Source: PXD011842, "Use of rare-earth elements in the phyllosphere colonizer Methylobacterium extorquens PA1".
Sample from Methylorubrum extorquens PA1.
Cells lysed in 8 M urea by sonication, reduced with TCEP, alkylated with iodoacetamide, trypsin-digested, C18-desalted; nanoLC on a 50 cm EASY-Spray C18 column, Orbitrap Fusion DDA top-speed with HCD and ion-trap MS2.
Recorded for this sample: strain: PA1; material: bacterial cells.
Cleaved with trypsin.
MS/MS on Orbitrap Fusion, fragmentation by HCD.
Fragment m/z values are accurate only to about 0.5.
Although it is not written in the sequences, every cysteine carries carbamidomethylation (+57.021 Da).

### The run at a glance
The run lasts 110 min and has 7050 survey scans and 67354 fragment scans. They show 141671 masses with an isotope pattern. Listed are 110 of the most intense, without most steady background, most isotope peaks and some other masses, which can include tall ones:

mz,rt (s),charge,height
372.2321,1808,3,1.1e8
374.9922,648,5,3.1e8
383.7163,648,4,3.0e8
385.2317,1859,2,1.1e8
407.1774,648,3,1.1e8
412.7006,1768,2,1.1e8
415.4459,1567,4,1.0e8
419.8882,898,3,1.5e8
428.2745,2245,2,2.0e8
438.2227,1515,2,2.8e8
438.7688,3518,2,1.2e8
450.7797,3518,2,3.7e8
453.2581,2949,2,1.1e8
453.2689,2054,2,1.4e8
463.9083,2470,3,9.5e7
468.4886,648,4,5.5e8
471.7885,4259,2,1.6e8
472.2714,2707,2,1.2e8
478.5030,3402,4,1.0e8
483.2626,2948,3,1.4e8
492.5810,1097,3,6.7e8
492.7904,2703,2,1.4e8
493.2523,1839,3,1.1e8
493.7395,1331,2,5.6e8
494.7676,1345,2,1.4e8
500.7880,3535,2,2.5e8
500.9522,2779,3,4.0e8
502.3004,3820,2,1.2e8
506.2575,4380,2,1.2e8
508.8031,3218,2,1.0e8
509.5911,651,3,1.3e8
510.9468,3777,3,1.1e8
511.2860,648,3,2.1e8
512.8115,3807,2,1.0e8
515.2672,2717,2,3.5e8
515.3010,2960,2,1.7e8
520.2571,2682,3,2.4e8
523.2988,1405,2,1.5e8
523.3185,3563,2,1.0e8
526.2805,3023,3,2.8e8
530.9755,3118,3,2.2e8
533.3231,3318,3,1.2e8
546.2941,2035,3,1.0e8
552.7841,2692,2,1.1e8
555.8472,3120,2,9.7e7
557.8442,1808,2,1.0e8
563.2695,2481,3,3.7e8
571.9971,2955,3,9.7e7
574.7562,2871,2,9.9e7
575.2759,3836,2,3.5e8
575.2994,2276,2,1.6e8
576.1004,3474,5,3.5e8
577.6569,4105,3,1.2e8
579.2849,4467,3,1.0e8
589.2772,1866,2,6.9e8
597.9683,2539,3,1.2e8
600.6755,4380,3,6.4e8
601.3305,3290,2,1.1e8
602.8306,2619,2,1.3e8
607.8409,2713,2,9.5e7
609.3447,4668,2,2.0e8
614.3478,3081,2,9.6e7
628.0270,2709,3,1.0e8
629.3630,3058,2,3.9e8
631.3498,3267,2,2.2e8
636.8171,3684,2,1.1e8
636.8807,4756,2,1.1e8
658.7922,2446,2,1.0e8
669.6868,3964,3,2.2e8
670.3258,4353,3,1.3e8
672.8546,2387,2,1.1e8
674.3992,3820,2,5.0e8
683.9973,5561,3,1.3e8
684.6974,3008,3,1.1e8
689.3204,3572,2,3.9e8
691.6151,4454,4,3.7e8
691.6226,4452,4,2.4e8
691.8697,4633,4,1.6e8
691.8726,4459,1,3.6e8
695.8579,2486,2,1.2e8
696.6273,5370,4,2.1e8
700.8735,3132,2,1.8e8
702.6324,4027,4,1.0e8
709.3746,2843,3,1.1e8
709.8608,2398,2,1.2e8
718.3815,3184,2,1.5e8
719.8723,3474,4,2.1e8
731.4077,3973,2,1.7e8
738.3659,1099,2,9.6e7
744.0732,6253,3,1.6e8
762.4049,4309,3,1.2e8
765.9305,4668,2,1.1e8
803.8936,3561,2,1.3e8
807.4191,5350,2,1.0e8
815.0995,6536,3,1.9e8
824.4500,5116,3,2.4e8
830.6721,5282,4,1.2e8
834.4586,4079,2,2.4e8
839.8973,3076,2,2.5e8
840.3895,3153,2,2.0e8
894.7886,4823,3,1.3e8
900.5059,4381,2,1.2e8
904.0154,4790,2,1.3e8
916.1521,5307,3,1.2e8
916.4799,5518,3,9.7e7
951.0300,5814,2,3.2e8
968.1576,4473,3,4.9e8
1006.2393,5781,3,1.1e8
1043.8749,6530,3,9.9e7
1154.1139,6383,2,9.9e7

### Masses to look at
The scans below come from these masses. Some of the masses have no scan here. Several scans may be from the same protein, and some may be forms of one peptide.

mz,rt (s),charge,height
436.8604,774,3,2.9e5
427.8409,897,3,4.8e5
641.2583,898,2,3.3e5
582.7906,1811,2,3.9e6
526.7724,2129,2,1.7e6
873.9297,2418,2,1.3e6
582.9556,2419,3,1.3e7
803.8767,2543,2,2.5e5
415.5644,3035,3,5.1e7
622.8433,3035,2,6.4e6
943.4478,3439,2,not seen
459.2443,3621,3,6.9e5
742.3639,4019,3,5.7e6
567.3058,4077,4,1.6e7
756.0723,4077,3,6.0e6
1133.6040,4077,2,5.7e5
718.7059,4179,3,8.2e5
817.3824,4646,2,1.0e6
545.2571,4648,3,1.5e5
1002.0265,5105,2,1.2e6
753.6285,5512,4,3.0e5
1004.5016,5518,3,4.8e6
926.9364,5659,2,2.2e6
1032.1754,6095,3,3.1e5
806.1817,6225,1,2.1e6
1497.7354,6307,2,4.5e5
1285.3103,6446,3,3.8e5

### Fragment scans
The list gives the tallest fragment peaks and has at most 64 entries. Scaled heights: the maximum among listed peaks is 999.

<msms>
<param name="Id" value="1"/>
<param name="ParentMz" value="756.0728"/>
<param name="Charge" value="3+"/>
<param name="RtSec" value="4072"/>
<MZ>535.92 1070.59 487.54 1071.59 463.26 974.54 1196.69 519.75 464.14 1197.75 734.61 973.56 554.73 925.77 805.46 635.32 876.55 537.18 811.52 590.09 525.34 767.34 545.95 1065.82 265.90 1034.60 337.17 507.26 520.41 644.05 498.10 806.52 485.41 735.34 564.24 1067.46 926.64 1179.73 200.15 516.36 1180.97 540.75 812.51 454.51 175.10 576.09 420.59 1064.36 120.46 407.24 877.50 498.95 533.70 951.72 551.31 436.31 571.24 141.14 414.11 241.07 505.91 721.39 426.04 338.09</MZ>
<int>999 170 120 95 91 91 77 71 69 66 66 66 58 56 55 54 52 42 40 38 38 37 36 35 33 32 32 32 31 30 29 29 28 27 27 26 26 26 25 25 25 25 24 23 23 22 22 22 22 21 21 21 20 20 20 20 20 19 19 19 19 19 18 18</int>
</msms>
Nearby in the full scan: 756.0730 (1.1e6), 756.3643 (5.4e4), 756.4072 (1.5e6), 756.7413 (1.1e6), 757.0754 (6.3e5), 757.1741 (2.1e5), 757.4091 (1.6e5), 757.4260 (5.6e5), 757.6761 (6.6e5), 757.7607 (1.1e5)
What each peak is:
m/z 175.10: y1
m/z 564.24: y4
m/z 635.32: y5
m/z 805.46: y7
m/z 876.55: y8
m/z 973.56: y9
m/z 487.54: y9++
m/z 1070.59: y10
m/z 535.92: y10++
m/z 200.15: b2
m/z 811.52: b7
m/z 463.26: b8++
m/z 1196.69: b11
m/z 1179.73: b11-NH3
m/z 806.52: y7 iso1
m/z 812.51: b7 iso1
m/z 877.50: y8 iso1
m/z 1071.59: y10 iso1
m/z 1197.75: b11 iso1
Suggested sequence: KAHFTLLNISAPPAAVAEMER, 99%
From: Small ribosomal subunit protein bS6 (rpsF, A9W8G4, Methylorubrum extorquens)

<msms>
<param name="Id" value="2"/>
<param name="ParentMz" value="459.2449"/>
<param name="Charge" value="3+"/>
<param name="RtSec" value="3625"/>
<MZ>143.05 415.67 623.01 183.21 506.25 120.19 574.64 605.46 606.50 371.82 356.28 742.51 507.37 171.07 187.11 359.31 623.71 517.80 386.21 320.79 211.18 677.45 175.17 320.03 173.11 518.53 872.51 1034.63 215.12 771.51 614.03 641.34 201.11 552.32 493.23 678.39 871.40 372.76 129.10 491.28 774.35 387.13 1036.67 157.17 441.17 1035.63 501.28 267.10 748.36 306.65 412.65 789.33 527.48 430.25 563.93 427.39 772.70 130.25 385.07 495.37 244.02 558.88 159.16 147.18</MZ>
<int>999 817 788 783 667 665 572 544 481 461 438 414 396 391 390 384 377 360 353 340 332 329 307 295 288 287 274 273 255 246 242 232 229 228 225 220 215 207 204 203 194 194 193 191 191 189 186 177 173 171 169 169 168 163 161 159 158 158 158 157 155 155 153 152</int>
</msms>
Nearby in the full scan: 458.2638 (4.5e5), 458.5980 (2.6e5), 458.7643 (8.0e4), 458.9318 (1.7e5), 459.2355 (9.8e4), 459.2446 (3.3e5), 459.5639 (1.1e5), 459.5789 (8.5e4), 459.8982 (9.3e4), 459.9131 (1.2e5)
What each peak is:
m/z 175.17: y1
m/z 359.31: y3
m/z 506.25: y4
m/z 605.46: y5
m/z 742.51: y6
m/z 371.82: y6++
m/z 871.40: y7
m/z 1034.63: y8
m/z 517.80: y8++
m/z 574.64: y9++
m/z 623.01: y10++
m/z 415.67: y10+++
m/z 771.51: b6
m/z 386.21: b6++
m/z 157.17: y1-H2O
m/z 614.03: y10-H2O++
m/z 211.18: b2-H2O
m/z 201.11: a2
m/z 120.19: immonium F
m/z 772.70: b6 iso1
m/z 1035.63: y8 iso1
Suggested sequence: MPLYEHVFLAR, 99%
From: Small ribosomal subunit protein bS6 (rpsF, A9W8G4, Methylorubrum extorquens)

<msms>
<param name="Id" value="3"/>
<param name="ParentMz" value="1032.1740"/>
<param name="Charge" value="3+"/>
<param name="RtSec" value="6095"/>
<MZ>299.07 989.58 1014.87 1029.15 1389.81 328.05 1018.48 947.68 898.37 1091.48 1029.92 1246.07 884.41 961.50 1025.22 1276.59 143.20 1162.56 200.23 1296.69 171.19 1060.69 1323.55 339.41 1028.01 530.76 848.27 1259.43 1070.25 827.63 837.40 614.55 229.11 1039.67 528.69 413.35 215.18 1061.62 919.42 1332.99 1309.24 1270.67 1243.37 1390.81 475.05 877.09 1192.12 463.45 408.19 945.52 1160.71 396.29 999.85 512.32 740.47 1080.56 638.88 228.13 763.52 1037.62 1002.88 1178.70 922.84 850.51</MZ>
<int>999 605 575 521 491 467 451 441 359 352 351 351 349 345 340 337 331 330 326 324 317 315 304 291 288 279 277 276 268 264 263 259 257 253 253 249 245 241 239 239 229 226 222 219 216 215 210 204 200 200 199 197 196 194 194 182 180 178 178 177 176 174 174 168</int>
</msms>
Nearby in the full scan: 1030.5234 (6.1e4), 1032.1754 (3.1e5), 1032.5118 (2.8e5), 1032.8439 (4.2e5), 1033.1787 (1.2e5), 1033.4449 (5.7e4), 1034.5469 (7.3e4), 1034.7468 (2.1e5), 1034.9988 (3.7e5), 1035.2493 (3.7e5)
What each peak is: no assignments
Suggested sequence: unidentified

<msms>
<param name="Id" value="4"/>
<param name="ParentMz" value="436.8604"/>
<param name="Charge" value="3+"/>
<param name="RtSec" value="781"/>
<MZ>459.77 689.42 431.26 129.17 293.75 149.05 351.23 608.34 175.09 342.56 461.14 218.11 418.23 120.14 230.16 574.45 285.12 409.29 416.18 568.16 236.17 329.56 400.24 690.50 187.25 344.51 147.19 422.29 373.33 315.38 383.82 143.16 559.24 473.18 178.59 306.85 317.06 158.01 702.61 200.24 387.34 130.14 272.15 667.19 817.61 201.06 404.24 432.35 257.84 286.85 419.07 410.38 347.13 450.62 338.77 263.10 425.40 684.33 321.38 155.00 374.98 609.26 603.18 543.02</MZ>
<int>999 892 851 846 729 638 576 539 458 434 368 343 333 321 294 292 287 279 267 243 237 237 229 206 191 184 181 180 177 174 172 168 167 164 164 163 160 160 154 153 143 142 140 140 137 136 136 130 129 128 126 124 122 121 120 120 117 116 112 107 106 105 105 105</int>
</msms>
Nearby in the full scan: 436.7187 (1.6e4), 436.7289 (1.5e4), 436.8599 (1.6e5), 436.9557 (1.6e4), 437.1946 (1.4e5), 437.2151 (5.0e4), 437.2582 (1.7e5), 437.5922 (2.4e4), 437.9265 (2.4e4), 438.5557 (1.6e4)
What each peak is:
m/z 175.09: y1
m/z 347.13: y3
m/z 404.24: y4
m/z 461.14: y5
m/z 608.34: y6
m/z 200.24: b1
m/z 178.59: b2++
m/z 236.17: b3++
m/z 293.75: b4++
m/z 351.23: b5++
m/z 272.15: y2-H2O
m/z 568.16: b4-H2O or b10++
m/z 120.14: immonium F
m/z 609.26: y6 iso1
Suggested sequence: (+43.01)-RRDDDFGGGDR, 85% or anything else, 15%
From: Small ribosomal subunit protein bS6 (rpsF, A9W8G4, Methylorubrum extorquens)

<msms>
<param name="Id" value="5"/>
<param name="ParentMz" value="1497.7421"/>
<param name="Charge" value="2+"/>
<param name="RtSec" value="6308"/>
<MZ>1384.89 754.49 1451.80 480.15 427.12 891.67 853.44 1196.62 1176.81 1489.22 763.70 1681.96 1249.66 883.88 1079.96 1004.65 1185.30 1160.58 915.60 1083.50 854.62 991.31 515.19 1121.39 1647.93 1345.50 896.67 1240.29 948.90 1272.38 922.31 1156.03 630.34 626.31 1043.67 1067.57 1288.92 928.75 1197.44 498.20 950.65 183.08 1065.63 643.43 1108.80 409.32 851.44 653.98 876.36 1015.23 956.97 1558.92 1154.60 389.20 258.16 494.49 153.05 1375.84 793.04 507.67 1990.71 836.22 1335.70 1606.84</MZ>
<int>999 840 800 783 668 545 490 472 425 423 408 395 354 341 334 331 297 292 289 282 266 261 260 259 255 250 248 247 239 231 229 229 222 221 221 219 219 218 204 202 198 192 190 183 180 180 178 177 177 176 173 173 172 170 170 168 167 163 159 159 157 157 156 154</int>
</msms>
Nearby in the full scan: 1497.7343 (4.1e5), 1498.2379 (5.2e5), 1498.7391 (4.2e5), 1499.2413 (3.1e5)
What each peak is:
m/z 389.20: y3
m/z 891.67: y9
m/z 1004.65: y10
m/z 1160.58: y12
m/z 1288.92: y13
m/z 1451.80: y14
m/z 1681.96: y16
m/z 956.97: y18++
m/z 1121.39: y21++
m/z 1185.30: y22++
m/z 1384.89: y26++
m/z 427.12: b4
m/z 498.20: b5
m/z 626.31: b6
m/z 754.49: b7
m/z 853.44: b8
m/z 1083.50: b10
m/z 258.16: y2-H2O
m/z 643.43: y7-H2O
m/z 1240.29: y23-H2O++
m/z 1375.84: y26-H2O++
m/z 409.32: b4-H2O
m/z 480.15: b5-H2O
m/z 836.22: b8-NH3
m/z 1065.63: b10-H2O
m/z 1196.62: b11-H2O
m/z 1489.22: precursor-H2O++
m/z 854.62: b8 iso1
Suggested sequence: (-17.03)-QDVTAQQVETMVETYKGVIETGGGTIEK, 99%
From: Small ribosomal subunit protein bS6 (rpsF, A9W8G4, Methylorubrum extorquens)

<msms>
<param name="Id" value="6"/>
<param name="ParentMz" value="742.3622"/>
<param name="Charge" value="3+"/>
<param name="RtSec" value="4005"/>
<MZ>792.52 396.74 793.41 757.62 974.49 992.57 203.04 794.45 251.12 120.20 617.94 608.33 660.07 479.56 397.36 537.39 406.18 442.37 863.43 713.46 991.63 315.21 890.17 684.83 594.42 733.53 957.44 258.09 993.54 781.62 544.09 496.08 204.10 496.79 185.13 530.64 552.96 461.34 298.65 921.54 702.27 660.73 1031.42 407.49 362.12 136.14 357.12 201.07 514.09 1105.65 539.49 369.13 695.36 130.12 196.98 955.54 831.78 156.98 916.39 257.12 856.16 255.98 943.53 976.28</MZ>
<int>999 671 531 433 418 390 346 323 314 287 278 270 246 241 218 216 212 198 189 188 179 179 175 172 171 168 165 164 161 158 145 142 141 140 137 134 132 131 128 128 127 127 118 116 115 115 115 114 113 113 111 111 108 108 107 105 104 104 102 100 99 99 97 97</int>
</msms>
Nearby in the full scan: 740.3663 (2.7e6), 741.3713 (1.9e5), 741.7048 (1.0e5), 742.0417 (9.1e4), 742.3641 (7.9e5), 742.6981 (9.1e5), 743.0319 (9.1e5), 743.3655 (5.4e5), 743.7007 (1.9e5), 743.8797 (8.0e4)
What each peak is:
m/z 406.18: y3
m/z 537.39: y4
m/z 608.33: y5
m/z 695.36: y6
m/z 792.52: y7
m/z 396.74: y7++
m/z 921.54: y8
m/z 992.57: y9
m/z 863.43: b7
m/z 991.63: b8
m/z 976.28: b17++
m/z 544.09: b9-H2O++
m/z 251.12: a2
m/z 461.34: b4-H2O or y8++
m/z 120.20: immonium F
m/z 793.41: y7 iso1
m/z 993.54: y9 iso1
Suggested sequence: FMTVRVEQLEAEPSAMMQK, 99%
From: Small ribosomal subunit protein bS6 (rpsF, A9W8G4, Methylorubrum extorquens)

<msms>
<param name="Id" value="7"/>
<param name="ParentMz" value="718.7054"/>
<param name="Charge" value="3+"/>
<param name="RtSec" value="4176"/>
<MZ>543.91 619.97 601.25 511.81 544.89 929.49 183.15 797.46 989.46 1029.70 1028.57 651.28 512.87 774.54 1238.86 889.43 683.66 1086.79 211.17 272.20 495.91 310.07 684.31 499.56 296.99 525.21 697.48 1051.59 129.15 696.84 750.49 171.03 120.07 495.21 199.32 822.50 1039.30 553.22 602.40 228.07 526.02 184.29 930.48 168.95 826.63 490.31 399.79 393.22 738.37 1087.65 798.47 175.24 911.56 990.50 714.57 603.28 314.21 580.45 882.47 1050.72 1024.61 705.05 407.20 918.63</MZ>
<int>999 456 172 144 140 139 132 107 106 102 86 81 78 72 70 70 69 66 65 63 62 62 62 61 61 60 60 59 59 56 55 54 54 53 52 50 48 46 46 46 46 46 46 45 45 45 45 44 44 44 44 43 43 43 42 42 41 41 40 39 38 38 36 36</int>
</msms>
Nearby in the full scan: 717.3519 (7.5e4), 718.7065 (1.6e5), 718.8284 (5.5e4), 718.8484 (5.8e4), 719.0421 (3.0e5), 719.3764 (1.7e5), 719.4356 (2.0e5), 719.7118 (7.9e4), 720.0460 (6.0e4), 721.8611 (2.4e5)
What each peak is:
m/z 175.24: y1
m/z 651.28: y5
m/z 750.49: y6
m/z 989.46: y9
m/z 543.91: y10++
m/z 797.46: b7
m/z 1051.59: b10-NH3
m/z 120.07: immonium F
m/z 798.47: b7 iso1
Suggested sequence: AHFTLLNISAPPAAVAEM(+15.99)ER, 90%
From: Small ribosomal subunit protein bS6 (rpsF, A9W8G4, Methylorubrum extorquens)

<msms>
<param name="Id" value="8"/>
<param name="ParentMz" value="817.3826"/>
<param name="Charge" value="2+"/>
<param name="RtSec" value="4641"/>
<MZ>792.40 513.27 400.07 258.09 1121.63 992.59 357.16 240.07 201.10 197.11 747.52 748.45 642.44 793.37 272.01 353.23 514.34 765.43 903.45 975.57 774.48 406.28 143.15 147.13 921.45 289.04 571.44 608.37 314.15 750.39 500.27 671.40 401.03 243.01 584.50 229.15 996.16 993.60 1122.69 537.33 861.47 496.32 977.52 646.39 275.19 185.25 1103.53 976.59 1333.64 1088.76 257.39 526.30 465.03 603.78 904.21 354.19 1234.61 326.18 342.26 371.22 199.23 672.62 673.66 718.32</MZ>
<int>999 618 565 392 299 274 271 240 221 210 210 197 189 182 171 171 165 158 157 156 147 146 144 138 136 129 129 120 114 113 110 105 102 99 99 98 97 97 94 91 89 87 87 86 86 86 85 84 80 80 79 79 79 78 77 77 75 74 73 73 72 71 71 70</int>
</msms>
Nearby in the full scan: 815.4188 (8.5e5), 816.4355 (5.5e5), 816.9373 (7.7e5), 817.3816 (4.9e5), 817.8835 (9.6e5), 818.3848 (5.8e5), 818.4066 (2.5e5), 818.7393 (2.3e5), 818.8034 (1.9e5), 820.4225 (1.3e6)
Against scan 6, the neutral mass is about 591.31 Da lighter. Recurring here: scan 6's y3, y4, y5, y7, y8 and y9. Shifted by that mass: that scan's b7 to 272.01 (b2 here), b8 to 400.07 (b3 here).
What each peak is:
m/z 147.13: y1
m/z 275.19: y2
m/z 406.28: y3
m/z 537.33: y4
m/z 608.37: y5
m/z 792.40: y7
m/z 921.45: y8
m/z 992.59: y9
m/z 1121.63: y10
m/z 1234.61: y11
m/z 143.15: b1
m/z 272.01: b2
m/z 400.07: b3
m/z 513.27: b4
m/z 642.44: b5
m/z 258.09: y2-NH3
m/z 903.45: y8-H2O
m/z 1103.53: y10-H2O
m/z 496.32: b4-NH3
m/z 401.03: b3 iso1
m/z 514.34: b4 iso1
m/z 793.37: y7 iso1
m/z 993.60: y9 iso1
m/z 1122.69: y10 iso1
Suggested sequence: (+43.01)-VEQLEAEPSAMMQK, 90%
From: Small ribosomal subunit protein bS6 (rpsF, A9W8G4, Methylorubrum extorquens)

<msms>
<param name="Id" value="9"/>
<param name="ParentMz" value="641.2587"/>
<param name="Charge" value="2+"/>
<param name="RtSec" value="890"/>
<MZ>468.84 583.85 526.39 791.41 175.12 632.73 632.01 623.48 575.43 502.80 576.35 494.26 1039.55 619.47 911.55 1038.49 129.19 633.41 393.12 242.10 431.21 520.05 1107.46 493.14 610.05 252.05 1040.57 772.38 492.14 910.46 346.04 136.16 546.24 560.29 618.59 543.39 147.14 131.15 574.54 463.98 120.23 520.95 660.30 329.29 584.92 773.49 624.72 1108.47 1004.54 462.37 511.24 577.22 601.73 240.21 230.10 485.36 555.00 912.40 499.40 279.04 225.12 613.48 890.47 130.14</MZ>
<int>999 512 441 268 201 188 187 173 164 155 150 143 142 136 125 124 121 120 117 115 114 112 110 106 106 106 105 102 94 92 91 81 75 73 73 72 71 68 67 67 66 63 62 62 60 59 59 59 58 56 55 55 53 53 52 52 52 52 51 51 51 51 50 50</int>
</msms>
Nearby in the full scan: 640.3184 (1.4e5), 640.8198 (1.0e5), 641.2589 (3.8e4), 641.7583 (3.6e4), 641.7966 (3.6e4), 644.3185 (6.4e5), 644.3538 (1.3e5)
What each peak is:
m/z 175.12: y1
m/z 468.84: y9++
m/z 526.39: y10++
m/z 583.85: y11++
m/z 346.04: b3
m/z 493.14: b4
m/z 1107.46: b11
m/z 485.36: y4-H2O
m/z 772.38: y8-NH3
m/z 120.23: immonium F
m/z 773.49: y8-NH3 iso1
m/z 1108.47: b11 iso1
Suggested sequence: DDDFGGGDRGDR, 99%
From: Small ribosomal subunit protein bS6 (rpsF, A9W8G4, Methylorubrum extorquens)

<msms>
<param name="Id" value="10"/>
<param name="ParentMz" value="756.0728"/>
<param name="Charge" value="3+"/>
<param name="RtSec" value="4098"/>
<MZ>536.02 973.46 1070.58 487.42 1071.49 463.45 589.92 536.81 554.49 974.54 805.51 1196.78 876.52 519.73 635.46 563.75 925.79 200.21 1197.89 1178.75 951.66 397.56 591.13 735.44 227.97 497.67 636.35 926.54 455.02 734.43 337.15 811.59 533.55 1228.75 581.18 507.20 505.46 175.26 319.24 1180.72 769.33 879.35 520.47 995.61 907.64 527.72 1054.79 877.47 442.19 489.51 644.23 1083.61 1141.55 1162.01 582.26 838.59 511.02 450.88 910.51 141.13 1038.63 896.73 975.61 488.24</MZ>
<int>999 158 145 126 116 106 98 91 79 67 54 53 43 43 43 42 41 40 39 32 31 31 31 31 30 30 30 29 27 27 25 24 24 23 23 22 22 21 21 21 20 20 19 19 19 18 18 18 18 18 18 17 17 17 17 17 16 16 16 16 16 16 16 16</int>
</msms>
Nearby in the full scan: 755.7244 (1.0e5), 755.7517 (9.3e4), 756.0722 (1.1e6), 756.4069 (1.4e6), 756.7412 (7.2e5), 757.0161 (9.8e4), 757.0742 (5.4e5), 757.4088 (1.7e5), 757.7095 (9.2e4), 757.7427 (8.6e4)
The same precursor as scan 1 and at about the same time. The peaks in common include that scan's b11, y1, y5, y7, y8, y9++, y10 and y10++.
What each peak is:
m/z 175.26: y1
m/z 635.46: y5
m/z 734.43: y6
m/z 805.51: y7
m/z 876.52: y8
m/z 487.42: y9++
m/z 1070.58: y10
m/z 536.02: y10++
m/z 1228.75: y12
m/z 200.21: b2
m/z 337.15: b3
m/z 811.59: b7
m/z 463.45: b8++
m/z 1196.78: b11
m/z 319.24: b3-H2O
m/z 554.49: b10-H2O++
m/z 1178.75: b11-H2O
m/z 589.92: b11-H2O++
m/z 877.47: y8 iso1
m/z 1071.49: y10 iso1
m/z 1197.89: b11 iso1
Suggested sequence: KAHFTLLNISAPPAAVAEMER, 99%
From: Small ribosomal subunit protein bS6 (rpsF, A9W8G4, Methylorubrum extorquens)

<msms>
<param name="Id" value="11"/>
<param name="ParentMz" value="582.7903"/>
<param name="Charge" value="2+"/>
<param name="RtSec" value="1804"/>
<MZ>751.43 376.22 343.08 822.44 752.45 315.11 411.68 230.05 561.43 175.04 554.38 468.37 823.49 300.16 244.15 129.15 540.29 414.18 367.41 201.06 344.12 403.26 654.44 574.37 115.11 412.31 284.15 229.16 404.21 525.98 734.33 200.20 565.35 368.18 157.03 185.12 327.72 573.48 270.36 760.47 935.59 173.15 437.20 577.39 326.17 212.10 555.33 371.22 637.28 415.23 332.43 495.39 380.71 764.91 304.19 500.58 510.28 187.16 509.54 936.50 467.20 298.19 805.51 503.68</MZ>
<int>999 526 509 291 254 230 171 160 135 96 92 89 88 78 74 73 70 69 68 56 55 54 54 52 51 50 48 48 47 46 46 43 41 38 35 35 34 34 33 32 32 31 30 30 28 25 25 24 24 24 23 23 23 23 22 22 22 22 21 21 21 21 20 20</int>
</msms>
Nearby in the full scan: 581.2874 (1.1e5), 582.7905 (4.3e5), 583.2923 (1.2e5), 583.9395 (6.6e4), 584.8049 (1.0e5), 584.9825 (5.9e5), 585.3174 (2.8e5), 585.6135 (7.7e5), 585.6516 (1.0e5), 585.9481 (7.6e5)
What each peak is: no assignments
Suggested sequence: not identified

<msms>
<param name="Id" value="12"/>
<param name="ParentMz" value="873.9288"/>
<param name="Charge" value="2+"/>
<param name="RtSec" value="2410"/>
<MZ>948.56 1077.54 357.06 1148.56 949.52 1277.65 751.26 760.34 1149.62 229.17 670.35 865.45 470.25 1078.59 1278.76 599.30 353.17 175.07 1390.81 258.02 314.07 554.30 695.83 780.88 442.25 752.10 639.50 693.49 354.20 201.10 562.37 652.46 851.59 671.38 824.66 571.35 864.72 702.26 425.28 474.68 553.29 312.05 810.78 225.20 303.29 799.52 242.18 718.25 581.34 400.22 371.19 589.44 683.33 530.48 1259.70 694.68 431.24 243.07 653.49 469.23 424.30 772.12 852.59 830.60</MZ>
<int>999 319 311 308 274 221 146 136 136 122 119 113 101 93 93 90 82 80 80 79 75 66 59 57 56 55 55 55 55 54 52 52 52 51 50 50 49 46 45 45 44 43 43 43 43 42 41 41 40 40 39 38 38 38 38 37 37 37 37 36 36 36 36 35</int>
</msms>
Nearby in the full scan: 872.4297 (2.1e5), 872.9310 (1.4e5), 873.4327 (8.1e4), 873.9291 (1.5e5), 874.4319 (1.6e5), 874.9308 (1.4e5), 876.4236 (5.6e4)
What each peak is:
m/z 175.07: y1
m/z 303.29: y2
m/z 431.24: y3
m/z 562.37: y4
m/z 693.49: y5
m/z 948.56: y8
m/z 1077.54: y9
m/z 1148.56: y10
m/z 1277.65: y11
m/z 639.50: y11++
m/z 1390.81: y12
m/z 695.83: y12++
m/z 760.34: y13++
m/z 229.17: b2
m/z 357.06: b3
m/z 470.25: b4
m/z 599.30: b5
m/z 670.35: b6
m/z 799.52: b7
m/z 1259.70: y11-H2O
m/z 581.34: b5-H2O
m/z 652.46: b6-H2O
m/z 201.10: a2
m/z 442.25: a4
m/z 571.35: a5
m/z 671.38: b6 iso1
m/z 949.52: y8 iso1
m/z 1078.59: y9 iso1
m/z 1149.62: y10 iso1
m/z 1278.76: y11 iso1
Suggested sequence: VEQLEAEPSAMMQKR, 99%
From: Small ribosomal subunit protein bS6 (rpsF, A9W8G4, Methylorubrum extorquens)

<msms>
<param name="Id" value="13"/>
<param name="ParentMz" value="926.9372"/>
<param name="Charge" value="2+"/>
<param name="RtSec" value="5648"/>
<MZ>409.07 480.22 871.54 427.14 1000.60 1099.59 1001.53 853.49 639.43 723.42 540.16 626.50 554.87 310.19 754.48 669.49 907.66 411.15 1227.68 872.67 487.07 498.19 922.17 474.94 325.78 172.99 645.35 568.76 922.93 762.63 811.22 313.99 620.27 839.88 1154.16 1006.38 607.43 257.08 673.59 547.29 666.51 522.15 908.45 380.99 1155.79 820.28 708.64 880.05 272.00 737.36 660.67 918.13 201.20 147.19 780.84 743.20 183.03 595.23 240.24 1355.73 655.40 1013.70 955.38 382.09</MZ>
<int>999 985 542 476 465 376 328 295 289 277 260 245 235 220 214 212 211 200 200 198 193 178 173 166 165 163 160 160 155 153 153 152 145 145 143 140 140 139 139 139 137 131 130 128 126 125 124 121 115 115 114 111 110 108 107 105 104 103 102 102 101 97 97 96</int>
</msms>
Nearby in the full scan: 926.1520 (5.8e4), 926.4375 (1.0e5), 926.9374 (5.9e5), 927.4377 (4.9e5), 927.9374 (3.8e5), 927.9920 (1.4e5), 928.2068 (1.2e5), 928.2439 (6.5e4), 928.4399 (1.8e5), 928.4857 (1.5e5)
Against scan 5, the neutral mass is about 1141.61 Da lighter. Shared peaks include scan 5's b4, b5, b6, b7 and b8. Moved by the same mass: scan 5's y13 to 147.19 (y1 here), y14 to 310.19 (y2 here), y16 to 540.16 (y4 here).
What each peak is:
m/z 147.19: y1
m/z 310.19: y2
m/z 411.15: y3
m/z 540.16: y4
m/z 639.43: y5
m/z 871.54: y7
m/z 1000.60: y8
m/z 1099.59: y9
m/z 1227.68: y10
m/z 1355.73: y11
m/z 427.14: b4
m/z 498.19: b5
m/z 626.50: b6
m/z 754.48: b7
m/z 853.49: b8
m/z 409.07: b4-H2O
m/z 480.22: b5-H2O
m/z 737.36: b7-NH3
m/z 918.13: precursor-H2O++
m/z 872.67: y7 iso1
m/z 1001.53: y8 iso1
Suggested sequence: (-17.03)-QDVTAQQVETMVETYK, 99%
From: Small ribosomal subunit protein bS6 (rpsF, A9W8G4, Methylorubrum extorquens)

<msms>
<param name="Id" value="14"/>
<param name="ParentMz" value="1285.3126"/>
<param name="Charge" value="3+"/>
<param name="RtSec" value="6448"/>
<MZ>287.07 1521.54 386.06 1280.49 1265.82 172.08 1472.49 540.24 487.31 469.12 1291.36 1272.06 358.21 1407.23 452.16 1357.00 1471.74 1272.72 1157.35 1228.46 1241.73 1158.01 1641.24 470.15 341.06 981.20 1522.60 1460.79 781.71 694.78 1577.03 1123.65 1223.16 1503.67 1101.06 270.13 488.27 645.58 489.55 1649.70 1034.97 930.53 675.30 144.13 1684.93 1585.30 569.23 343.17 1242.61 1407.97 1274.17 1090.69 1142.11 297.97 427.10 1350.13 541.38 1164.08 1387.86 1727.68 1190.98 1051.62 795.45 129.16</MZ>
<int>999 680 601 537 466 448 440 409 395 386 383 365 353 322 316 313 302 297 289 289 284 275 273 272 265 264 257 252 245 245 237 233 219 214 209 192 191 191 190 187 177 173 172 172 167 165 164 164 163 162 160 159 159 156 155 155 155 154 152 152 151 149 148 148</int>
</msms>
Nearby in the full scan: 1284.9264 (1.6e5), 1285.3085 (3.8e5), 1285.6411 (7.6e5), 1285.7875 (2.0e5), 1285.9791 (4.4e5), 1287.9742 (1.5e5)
What each peak is:
m/z 645.58: y11++
m/z 1460.79: y14
m/z 781.71: y15++
m/z 1471.74: y27++
m/z 1585.30: y29++
m/z 1228.46: y34+++
m/z 172.08: b1
m/z 287.07: b2
m/z 386.06: b3
m/z 487.31: b4
m/z 129.16: y1-H2O
m/z 1272.72: y11-NH3
m/z 270.13: b2-NH3
m/z 469.12: b4-H2O
m/z 540.24: b5-H2O
m/z 1274.17: b24-H2O++
m/z 358.21: a3
m/z 144.13: a1 or b2++
m/z 541.38: b5-H2O iso1
Suggested sequence: (+43.01)-QDVTAQQVETMVETYKGVIETGGGTIEKIESWGVK, 40% or anything else, 60%
From: Small ribosomal subunit protein bS6 (rpsF, A9W8G4, Methylorubrum extorquens), if the peptide is right

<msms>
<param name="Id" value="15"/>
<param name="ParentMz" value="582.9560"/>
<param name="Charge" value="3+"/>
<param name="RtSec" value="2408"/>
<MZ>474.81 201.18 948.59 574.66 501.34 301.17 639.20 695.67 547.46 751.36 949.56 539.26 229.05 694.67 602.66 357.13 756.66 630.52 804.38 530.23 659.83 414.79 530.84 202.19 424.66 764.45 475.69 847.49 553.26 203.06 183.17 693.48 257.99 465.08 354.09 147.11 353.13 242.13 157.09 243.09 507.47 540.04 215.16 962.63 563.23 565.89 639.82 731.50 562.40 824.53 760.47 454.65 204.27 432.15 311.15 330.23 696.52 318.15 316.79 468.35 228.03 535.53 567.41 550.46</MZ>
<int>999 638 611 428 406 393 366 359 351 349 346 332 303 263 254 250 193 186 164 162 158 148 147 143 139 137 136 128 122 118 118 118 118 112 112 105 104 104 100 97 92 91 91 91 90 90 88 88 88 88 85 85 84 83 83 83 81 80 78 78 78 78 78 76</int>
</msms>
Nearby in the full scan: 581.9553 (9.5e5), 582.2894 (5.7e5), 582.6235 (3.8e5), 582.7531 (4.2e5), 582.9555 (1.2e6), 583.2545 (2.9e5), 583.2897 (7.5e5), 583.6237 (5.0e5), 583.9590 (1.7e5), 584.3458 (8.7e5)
Same neutral mass as scan 12, at another charge and at about the same time. Recurring here: that scan's b2, b3, y4, y5, y8, y11++ and y12++.
What each peak is:
m/z 562.40: y4
m/z 693.48: y5
m/z 764.45: y6
m/z 948.59: y8
m/z 474.81: y8++
m/z 316.79: y8+++
m/z 539.26: y9++
m/z 574.66: y10++
m/z 639.20: y11++
m/z 695.67: y12++
m/z 824.53: y14++
m/z 229.05: b2
m/z 357.13: b3
m/z 157.09: y1-H2O
m/z 201.18: a2
m/z 949.56: y8 iso1
Suggested sequence: VEQLEAEPSAMMQKR, 99%
From: Small ribosomal subunit protein bS6 (rpsF, A9W8G4, Methylorubrum extorquens)

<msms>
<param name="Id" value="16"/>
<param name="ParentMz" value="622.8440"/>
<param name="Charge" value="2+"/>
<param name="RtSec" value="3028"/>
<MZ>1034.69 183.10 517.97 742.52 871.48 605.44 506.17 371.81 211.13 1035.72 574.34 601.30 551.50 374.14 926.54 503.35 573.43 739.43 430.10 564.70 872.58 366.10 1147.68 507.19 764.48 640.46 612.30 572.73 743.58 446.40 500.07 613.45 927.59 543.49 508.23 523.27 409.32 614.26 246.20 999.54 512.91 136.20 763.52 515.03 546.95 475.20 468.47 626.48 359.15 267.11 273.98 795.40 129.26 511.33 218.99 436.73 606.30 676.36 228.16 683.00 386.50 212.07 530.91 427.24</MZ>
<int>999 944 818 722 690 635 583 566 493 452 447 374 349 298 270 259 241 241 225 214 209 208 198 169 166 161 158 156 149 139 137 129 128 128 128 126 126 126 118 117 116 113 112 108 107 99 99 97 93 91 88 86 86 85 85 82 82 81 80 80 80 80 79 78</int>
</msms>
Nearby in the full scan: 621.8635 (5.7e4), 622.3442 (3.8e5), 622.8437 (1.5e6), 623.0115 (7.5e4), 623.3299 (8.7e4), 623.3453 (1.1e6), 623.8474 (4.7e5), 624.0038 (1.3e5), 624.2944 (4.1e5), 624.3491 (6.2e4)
Against scan 2, the neutral mass is about 131.04 Da lighter. Shared peaks include that scan's y4, y5, y6, y6++, y7, y8, y8++ and y9++. Moved by the same mass: scan 2's b6 to 640.46 (b5 here).
What each peak is:
m/z 246.20: y2
m/z 359.15: y3
m/z 506.17: y4
m/z 605.44: y5
m/z 742.52: y6
m/z 371.81: y6++
m/z 871.48: y7
m/z 1034.69: y8
m/z 517.97: y8++
m/z 1147.68: y9
m/z 574.34: y9++
m/z 211.13: b2
m/z 374.14: b3
m/z 503.35: b4
m/z 640.46: b5
m/z 739.43: b6
m/z 999.54: b8
m/z 228.16: y2-H2O
m/z 427.24: y7-H2O++
m/z 183.10: a2
m/z 475.20: a4
m/z 136.20: immonium Y
m/z 507.19: y4 iso1
m/z 606.30: y5 iso1
m/z 743.58: y6 iso1
m/z 872.58: y7 iso1
m/z 1035.72: y8 iso1
Suggested sequence: PLYEHVFLAR, 99%
From: Small ribosomal subunit protein bS6 (rpsF, A9W8G4, Methylorubrum extorquens)

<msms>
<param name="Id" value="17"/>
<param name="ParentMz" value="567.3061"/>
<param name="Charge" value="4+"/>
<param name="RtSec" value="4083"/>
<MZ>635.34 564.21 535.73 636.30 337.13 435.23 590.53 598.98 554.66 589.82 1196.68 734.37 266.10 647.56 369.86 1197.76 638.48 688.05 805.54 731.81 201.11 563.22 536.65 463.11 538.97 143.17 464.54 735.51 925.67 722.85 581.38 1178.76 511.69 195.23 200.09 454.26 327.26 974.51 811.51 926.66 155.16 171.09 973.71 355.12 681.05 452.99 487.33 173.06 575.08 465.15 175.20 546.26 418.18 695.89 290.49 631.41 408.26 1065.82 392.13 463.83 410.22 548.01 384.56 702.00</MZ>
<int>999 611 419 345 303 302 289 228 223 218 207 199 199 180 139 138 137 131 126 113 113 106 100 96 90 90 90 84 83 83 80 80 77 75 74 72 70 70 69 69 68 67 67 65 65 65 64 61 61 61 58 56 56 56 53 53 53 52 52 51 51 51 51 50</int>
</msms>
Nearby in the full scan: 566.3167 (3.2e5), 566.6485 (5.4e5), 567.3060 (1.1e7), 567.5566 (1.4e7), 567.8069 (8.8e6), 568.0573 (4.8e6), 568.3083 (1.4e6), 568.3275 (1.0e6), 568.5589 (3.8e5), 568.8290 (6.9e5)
Same neutral mass as scan 1, in a different charge state and at about the same time. Shared peaks include that scan's b7, b11, y1, y4, y5, y7, y9++ and y10++.
What each peak is:
m/z 175.20: y1
m/z 435.23: y3
m/z 564.21: y4
m/z 635.34: y5
m/z 734.37: y6
m/z 805.54: y7
m/z 487.33: y9++
m/z 535.73: y10++
m/z 200.09: b2
m/z 337.13: b3
m/z 811.51: b7
m/z 925.67: b8
m/z 1196.68: b11
m/z 598.98: b11++
m/z 647.56: b12++
m/z 695.89: b13++
m/z 464.54: b13+++
m/z 731.81: b14++
m/z 418.18: y3-NH3
m/z 546.26: y4-H2O
m/z 1178.76: b11-H2O
m/z 589.82: b11-H2O++
m/z 638.48: b12-H2O++
m/z 636.30: y5 iso1
m/z 735.51: y6 iso1
m/z 1197.76: b11 iso1
Suggested sequence: KAHFTLLNISAPPAAVAEMER, 99%
From: Small ribosomal subunit protein bS6 (rpsF, A9W8G4, Methylorubrum extorquens)

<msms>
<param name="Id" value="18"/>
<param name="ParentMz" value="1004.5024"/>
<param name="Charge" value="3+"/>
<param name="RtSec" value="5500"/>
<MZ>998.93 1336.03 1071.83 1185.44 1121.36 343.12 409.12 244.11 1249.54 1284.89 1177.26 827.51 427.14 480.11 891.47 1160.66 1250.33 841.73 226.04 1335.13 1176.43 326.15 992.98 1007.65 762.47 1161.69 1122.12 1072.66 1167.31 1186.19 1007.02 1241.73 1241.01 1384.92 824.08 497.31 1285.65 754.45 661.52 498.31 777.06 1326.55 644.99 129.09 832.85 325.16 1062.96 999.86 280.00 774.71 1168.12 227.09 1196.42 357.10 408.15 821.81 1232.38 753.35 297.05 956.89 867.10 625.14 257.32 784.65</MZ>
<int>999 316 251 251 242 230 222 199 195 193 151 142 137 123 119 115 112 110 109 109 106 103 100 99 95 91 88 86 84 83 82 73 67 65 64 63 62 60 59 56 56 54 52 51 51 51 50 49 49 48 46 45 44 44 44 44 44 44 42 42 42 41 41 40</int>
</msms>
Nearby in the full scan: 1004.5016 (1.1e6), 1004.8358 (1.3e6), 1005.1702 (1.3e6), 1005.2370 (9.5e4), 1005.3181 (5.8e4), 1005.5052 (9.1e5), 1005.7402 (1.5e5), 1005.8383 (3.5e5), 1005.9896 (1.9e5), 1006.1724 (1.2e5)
Relative to scan 5, this peptide measures about 17.02 Da heavier. Recurring here: that scan's y9, y12, y21++, y22++ and y26++.
What each peak is:
m/z 661.52: y7
m/z 762.47: y8
m/z 891.47: y9
m/z 1160.66: y12
m/z 644.99: y13++
m/z 777.06: y15++
m/z 841.73: y16++
m/z 1007.02: y19++
m/z 1071.83: y20++
m/z 1121.36: y21++
m/z 1185.44: y22++
m/z 1249.54: y23++
m/z 1284.89: y24++
m/z 1335.13: y25++
m/z 1384.92: y26++
m/z 244.11: b2
m/z 343.12: b3
m/z 129.09: y1-H2O
m/z 226.04: b2-H2O
m/z 325.16: b3-H2O
m/z 326.15: b3-NH3
m/z 427.14: b4-NH3
m/z 497.31: b5-H2O
m/z 753.35: b7-H2O
m/z 754.45: b7-NH3
m/z 1167.31: b21-H2O++
m/z 1176.43: b21++ or y22-H2O++
m/z 1161.69: y12 iso1
Suggested sequence: QDVTAQQVETMVETYKGVIETGGGTIEK, 99%
From: Small ribosomal subunit protein bS6 (rpsF, A9W8G4, Methylorubrum extorquens)

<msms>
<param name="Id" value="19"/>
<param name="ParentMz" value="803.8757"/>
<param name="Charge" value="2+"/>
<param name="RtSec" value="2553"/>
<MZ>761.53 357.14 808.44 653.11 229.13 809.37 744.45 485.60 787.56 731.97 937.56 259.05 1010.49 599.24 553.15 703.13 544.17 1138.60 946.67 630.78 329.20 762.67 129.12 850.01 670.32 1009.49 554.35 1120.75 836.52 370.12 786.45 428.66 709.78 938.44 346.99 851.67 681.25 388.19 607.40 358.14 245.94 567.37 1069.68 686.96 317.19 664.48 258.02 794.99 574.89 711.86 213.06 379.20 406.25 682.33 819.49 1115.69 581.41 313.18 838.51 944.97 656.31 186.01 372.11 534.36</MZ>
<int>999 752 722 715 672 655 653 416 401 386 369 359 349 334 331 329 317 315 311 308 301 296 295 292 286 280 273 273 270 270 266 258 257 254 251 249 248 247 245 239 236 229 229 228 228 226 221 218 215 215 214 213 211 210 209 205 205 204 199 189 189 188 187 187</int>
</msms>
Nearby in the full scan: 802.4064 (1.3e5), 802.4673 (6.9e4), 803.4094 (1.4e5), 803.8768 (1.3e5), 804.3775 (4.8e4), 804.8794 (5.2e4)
Relative to scan 12, this peptide measures about 140.11 Da lighter. The peaks in common include scan 12's b2, b3, b5 and b6. Shifted by that mass: that scan's y5 to 553.15 (y4 here), y8 to 808.44 (y7 here), y9 to 937.56 (y8 here).
What each peak is:
m/z 406.25: y3
m/z 553.15: y4
m/z 808.44: y7
m/z 937.56: y8
m/z 229.13: b2
m/z 357.14: b3
m/z 599.24: b5
m/z 670.32: b6
m/z 129.12: y1-H2O
m/z 388.19: y3-H2O
m/z 329.20: a3
m/z 794.99: precursor-H2O++
m/z 358.14: b3 iso1
m/z 938.44: y8 iso1
Suggested sequence: VEQLEAEPSAM(+15.99)MQK, 95% or VEQLEAEPSAMM(+15.99)QK, 5%
From: Small ribosomal subunit protein bS6 (rpsF, A9W8G4, Methylorubrum extorquens)

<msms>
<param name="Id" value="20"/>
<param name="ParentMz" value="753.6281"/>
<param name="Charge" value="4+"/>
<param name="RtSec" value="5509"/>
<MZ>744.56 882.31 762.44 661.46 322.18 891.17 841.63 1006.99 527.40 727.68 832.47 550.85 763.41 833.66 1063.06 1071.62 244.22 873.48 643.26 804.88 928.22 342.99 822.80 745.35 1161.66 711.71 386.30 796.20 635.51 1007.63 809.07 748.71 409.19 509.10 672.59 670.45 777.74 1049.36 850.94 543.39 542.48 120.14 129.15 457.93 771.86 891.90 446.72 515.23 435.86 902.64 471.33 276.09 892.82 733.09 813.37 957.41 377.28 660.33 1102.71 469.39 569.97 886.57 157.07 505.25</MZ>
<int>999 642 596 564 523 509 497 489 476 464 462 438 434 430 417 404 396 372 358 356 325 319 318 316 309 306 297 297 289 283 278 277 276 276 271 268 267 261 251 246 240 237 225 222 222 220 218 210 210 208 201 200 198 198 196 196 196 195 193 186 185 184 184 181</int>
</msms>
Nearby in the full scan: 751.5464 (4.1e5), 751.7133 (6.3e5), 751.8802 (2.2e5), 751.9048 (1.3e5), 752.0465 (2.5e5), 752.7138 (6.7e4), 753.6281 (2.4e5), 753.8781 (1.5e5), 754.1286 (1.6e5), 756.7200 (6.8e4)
The same neutral mass as scan 18, at another charge and at about the same time. Recurring here: that scan's b2, b3, y7, y8, y16++, y19++ and y20++.
What each peak is:
m/z 276.09: y2
m/z 661.46: y7
m/z 762.44: y8
m/z 841.63: y16++
m/z 891.17: y17++
m/z 1006.99: y19++
m/z 1071.62: y20++
m/z 244.22: b2
m/z 342.99: b3
m/z 515.23: b5
m/z 643.26: b6
m/z 129.15: y1-H2O
m/z 771.86: b14-H2O++
Suggested sequence: QDVTAQQVETMVETYKGVIETGGGTIEK, 85% or anything else, 15%
From: Small ribosomal subunit protein bS6 (rpsF, A9W8G4, Methylorubrum extorquens)

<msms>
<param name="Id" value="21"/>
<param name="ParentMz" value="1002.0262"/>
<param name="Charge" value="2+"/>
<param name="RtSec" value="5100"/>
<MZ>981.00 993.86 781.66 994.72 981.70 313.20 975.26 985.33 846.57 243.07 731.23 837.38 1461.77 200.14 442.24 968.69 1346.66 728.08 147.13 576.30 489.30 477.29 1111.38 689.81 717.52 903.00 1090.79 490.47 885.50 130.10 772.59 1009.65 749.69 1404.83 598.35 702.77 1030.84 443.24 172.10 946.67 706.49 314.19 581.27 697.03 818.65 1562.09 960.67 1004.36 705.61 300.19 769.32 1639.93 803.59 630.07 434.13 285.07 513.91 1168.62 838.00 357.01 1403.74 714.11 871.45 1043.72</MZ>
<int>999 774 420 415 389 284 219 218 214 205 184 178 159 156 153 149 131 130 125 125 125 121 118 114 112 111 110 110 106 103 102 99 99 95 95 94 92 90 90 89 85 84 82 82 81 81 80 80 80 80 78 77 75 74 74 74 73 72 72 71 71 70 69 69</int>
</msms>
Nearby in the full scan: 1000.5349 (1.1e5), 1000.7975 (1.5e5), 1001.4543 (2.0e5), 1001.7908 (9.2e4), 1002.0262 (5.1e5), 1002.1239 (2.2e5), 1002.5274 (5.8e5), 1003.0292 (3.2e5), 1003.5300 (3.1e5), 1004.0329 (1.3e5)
What each peak is:
m/z 147.13: y1
m/z 489.30: y4
m/z 576.30: y5
m/z 818.65: y7
m/z 946.67: y8
m/z 1346.66: y12
m/z 1403.74: y13
m/z 731.23: y14++
m/z 781.66: y15++
m/z 200.14: b2
m/z 313.20: b3
m/z 442.24: b4
m/z 130.10: y1-NH3
m/z 772.59: y15-H2O++
m/z 1168.62: b12-NH3
m/z 172.10: a2
m/z 993.86: precursor-NH3++
Suggested sequence: (+43.01)-GVIETGGGTIEKIESWGVK, 85% or anything else, 15%
From: Small ribosomal subunit protein bS6 (rpsF, A9W8G4, Methylorubrum extorquens)

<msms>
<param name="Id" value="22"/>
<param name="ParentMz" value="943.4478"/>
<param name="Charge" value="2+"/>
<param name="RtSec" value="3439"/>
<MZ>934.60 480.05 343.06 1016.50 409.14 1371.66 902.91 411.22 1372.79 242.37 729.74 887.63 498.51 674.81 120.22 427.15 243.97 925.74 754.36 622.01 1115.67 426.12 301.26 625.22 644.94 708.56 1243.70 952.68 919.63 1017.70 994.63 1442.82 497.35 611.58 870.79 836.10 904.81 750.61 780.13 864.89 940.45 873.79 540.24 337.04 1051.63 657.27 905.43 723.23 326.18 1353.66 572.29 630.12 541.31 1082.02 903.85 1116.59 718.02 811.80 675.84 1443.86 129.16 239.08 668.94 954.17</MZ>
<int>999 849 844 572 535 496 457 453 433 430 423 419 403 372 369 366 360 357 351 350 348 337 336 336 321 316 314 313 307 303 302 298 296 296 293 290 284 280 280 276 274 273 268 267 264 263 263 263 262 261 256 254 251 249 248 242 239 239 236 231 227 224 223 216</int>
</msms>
What each peak is:
m/z 411.22: y3
m/z 540.24: y4
m/z 887.63: y7
m/z 1016.50: y8
m/z 1115.67: y9
m/z 1243.70: y10
m/z 1371.66: y11
m/z 1442.82: y12
m/z 243.97: b2
m/z 343.06: b3
m/z 129.16: y1-H2O
m/z 1353.66: y11-H2O
m/z 326.18: b3-NH3
m/z 426.12: b4-H2O
m/z 427.15: b4-NH3
m/z 497.35: b5-H2O
m/z 625.22: b6-H2O
m/z 754.36: b7-NH3
m/z 934.60: precursor-H2O++
m/z 1116.59: y9 iso1
m/z 1372.79: y11 iso1
m/z 1443.86: y12 iso1
Suggested sequence: QDVTAQQVETM(+15.99)VETYK, 99%
From: Small ribosomal subunit protein bS6 (rpsF, A9W8G4, Methylorubrum extorquens)

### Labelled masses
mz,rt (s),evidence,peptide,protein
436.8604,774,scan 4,(+43.01)-RRDDDFGGGDR,rpsF
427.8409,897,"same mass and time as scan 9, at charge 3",DDDFGGGDRGDR,rpsF
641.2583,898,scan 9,DDDFGGGDRGDR,rpsF
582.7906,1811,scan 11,unknown,-
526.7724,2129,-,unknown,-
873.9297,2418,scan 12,VEQLEAEPSAMMQKR,rpsF
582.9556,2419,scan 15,VEQLEAEPSAMMQKR,rpsF
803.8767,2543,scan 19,VEQLEAEPSAM(+15.99)MQK (site uncertain),rpsF
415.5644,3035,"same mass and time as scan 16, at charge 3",PLYEHVFLAR,rpsF
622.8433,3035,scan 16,PLYEHVFLAR,rpsF
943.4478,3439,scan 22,QDVTAQQVETM(+15.99)VETYK,rpsF
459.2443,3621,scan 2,MPLYEHVFLAR,rpsF
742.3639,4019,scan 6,FMTVRVEQLEAEPSAMMQK,rpsF
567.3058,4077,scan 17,KAHFTLLNISAPPAAVAEMER,rpsF
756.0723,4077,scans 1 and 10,KAHFTLLNISAPPAAVAEMER,rpsF
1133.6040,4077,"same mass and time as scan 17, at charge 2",KAHFTLLNISAPPAAVAEMER,rpsF
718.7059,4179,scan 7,AHFTLLNISAPPAAVAEM(+15.99)ER,rpsF
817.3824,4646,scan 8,(+43.01)-VEQLEAEPSAMMQK,rpsF
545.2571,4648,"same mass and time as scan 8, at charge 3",(+43.01)-VEQLEAEPSAMMQK,rpsF
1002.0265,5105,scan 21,(+43.01)-GVIETGGGTIEKIESWGVK,rpsF
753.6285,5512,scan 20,QDVTAQQVETMVETYKGVIETGGGTIEK,rpsF
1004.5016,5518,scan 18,QDVTAQQVETMVETYKGVIETGGGTIEK,rpsF
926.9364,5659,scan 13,(-17.03)-QDVTAQQVETMVETYK,rpsF
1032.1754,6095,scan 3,unknown,-
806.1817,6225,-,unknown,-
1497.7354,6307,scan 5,(-17.03)-QDVTAQQVETMVETYKGVIETGGGTIEK,rpsF
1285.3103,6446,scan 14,(+43.01)-QDVTAQQVETMVETYKGVIETGGGTIEKIESWGVK (only a guess),"rpsF, if the peptide is right"

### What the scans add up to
- Scans 1, 2, 4, 5, 6, 7, 8, 9, 10, 12, 13, 15, 16, 17, 18, 19, 20, 21 and 22: 12 peptides of Small ribosomal subunit protein bS6 (rpsF, A9W8G4, Methylorubrum extorquens). These scans cover residues 1-46, 57-77, 88-107 and 123-136 of its 151 residues. Scan 14 may belong here too.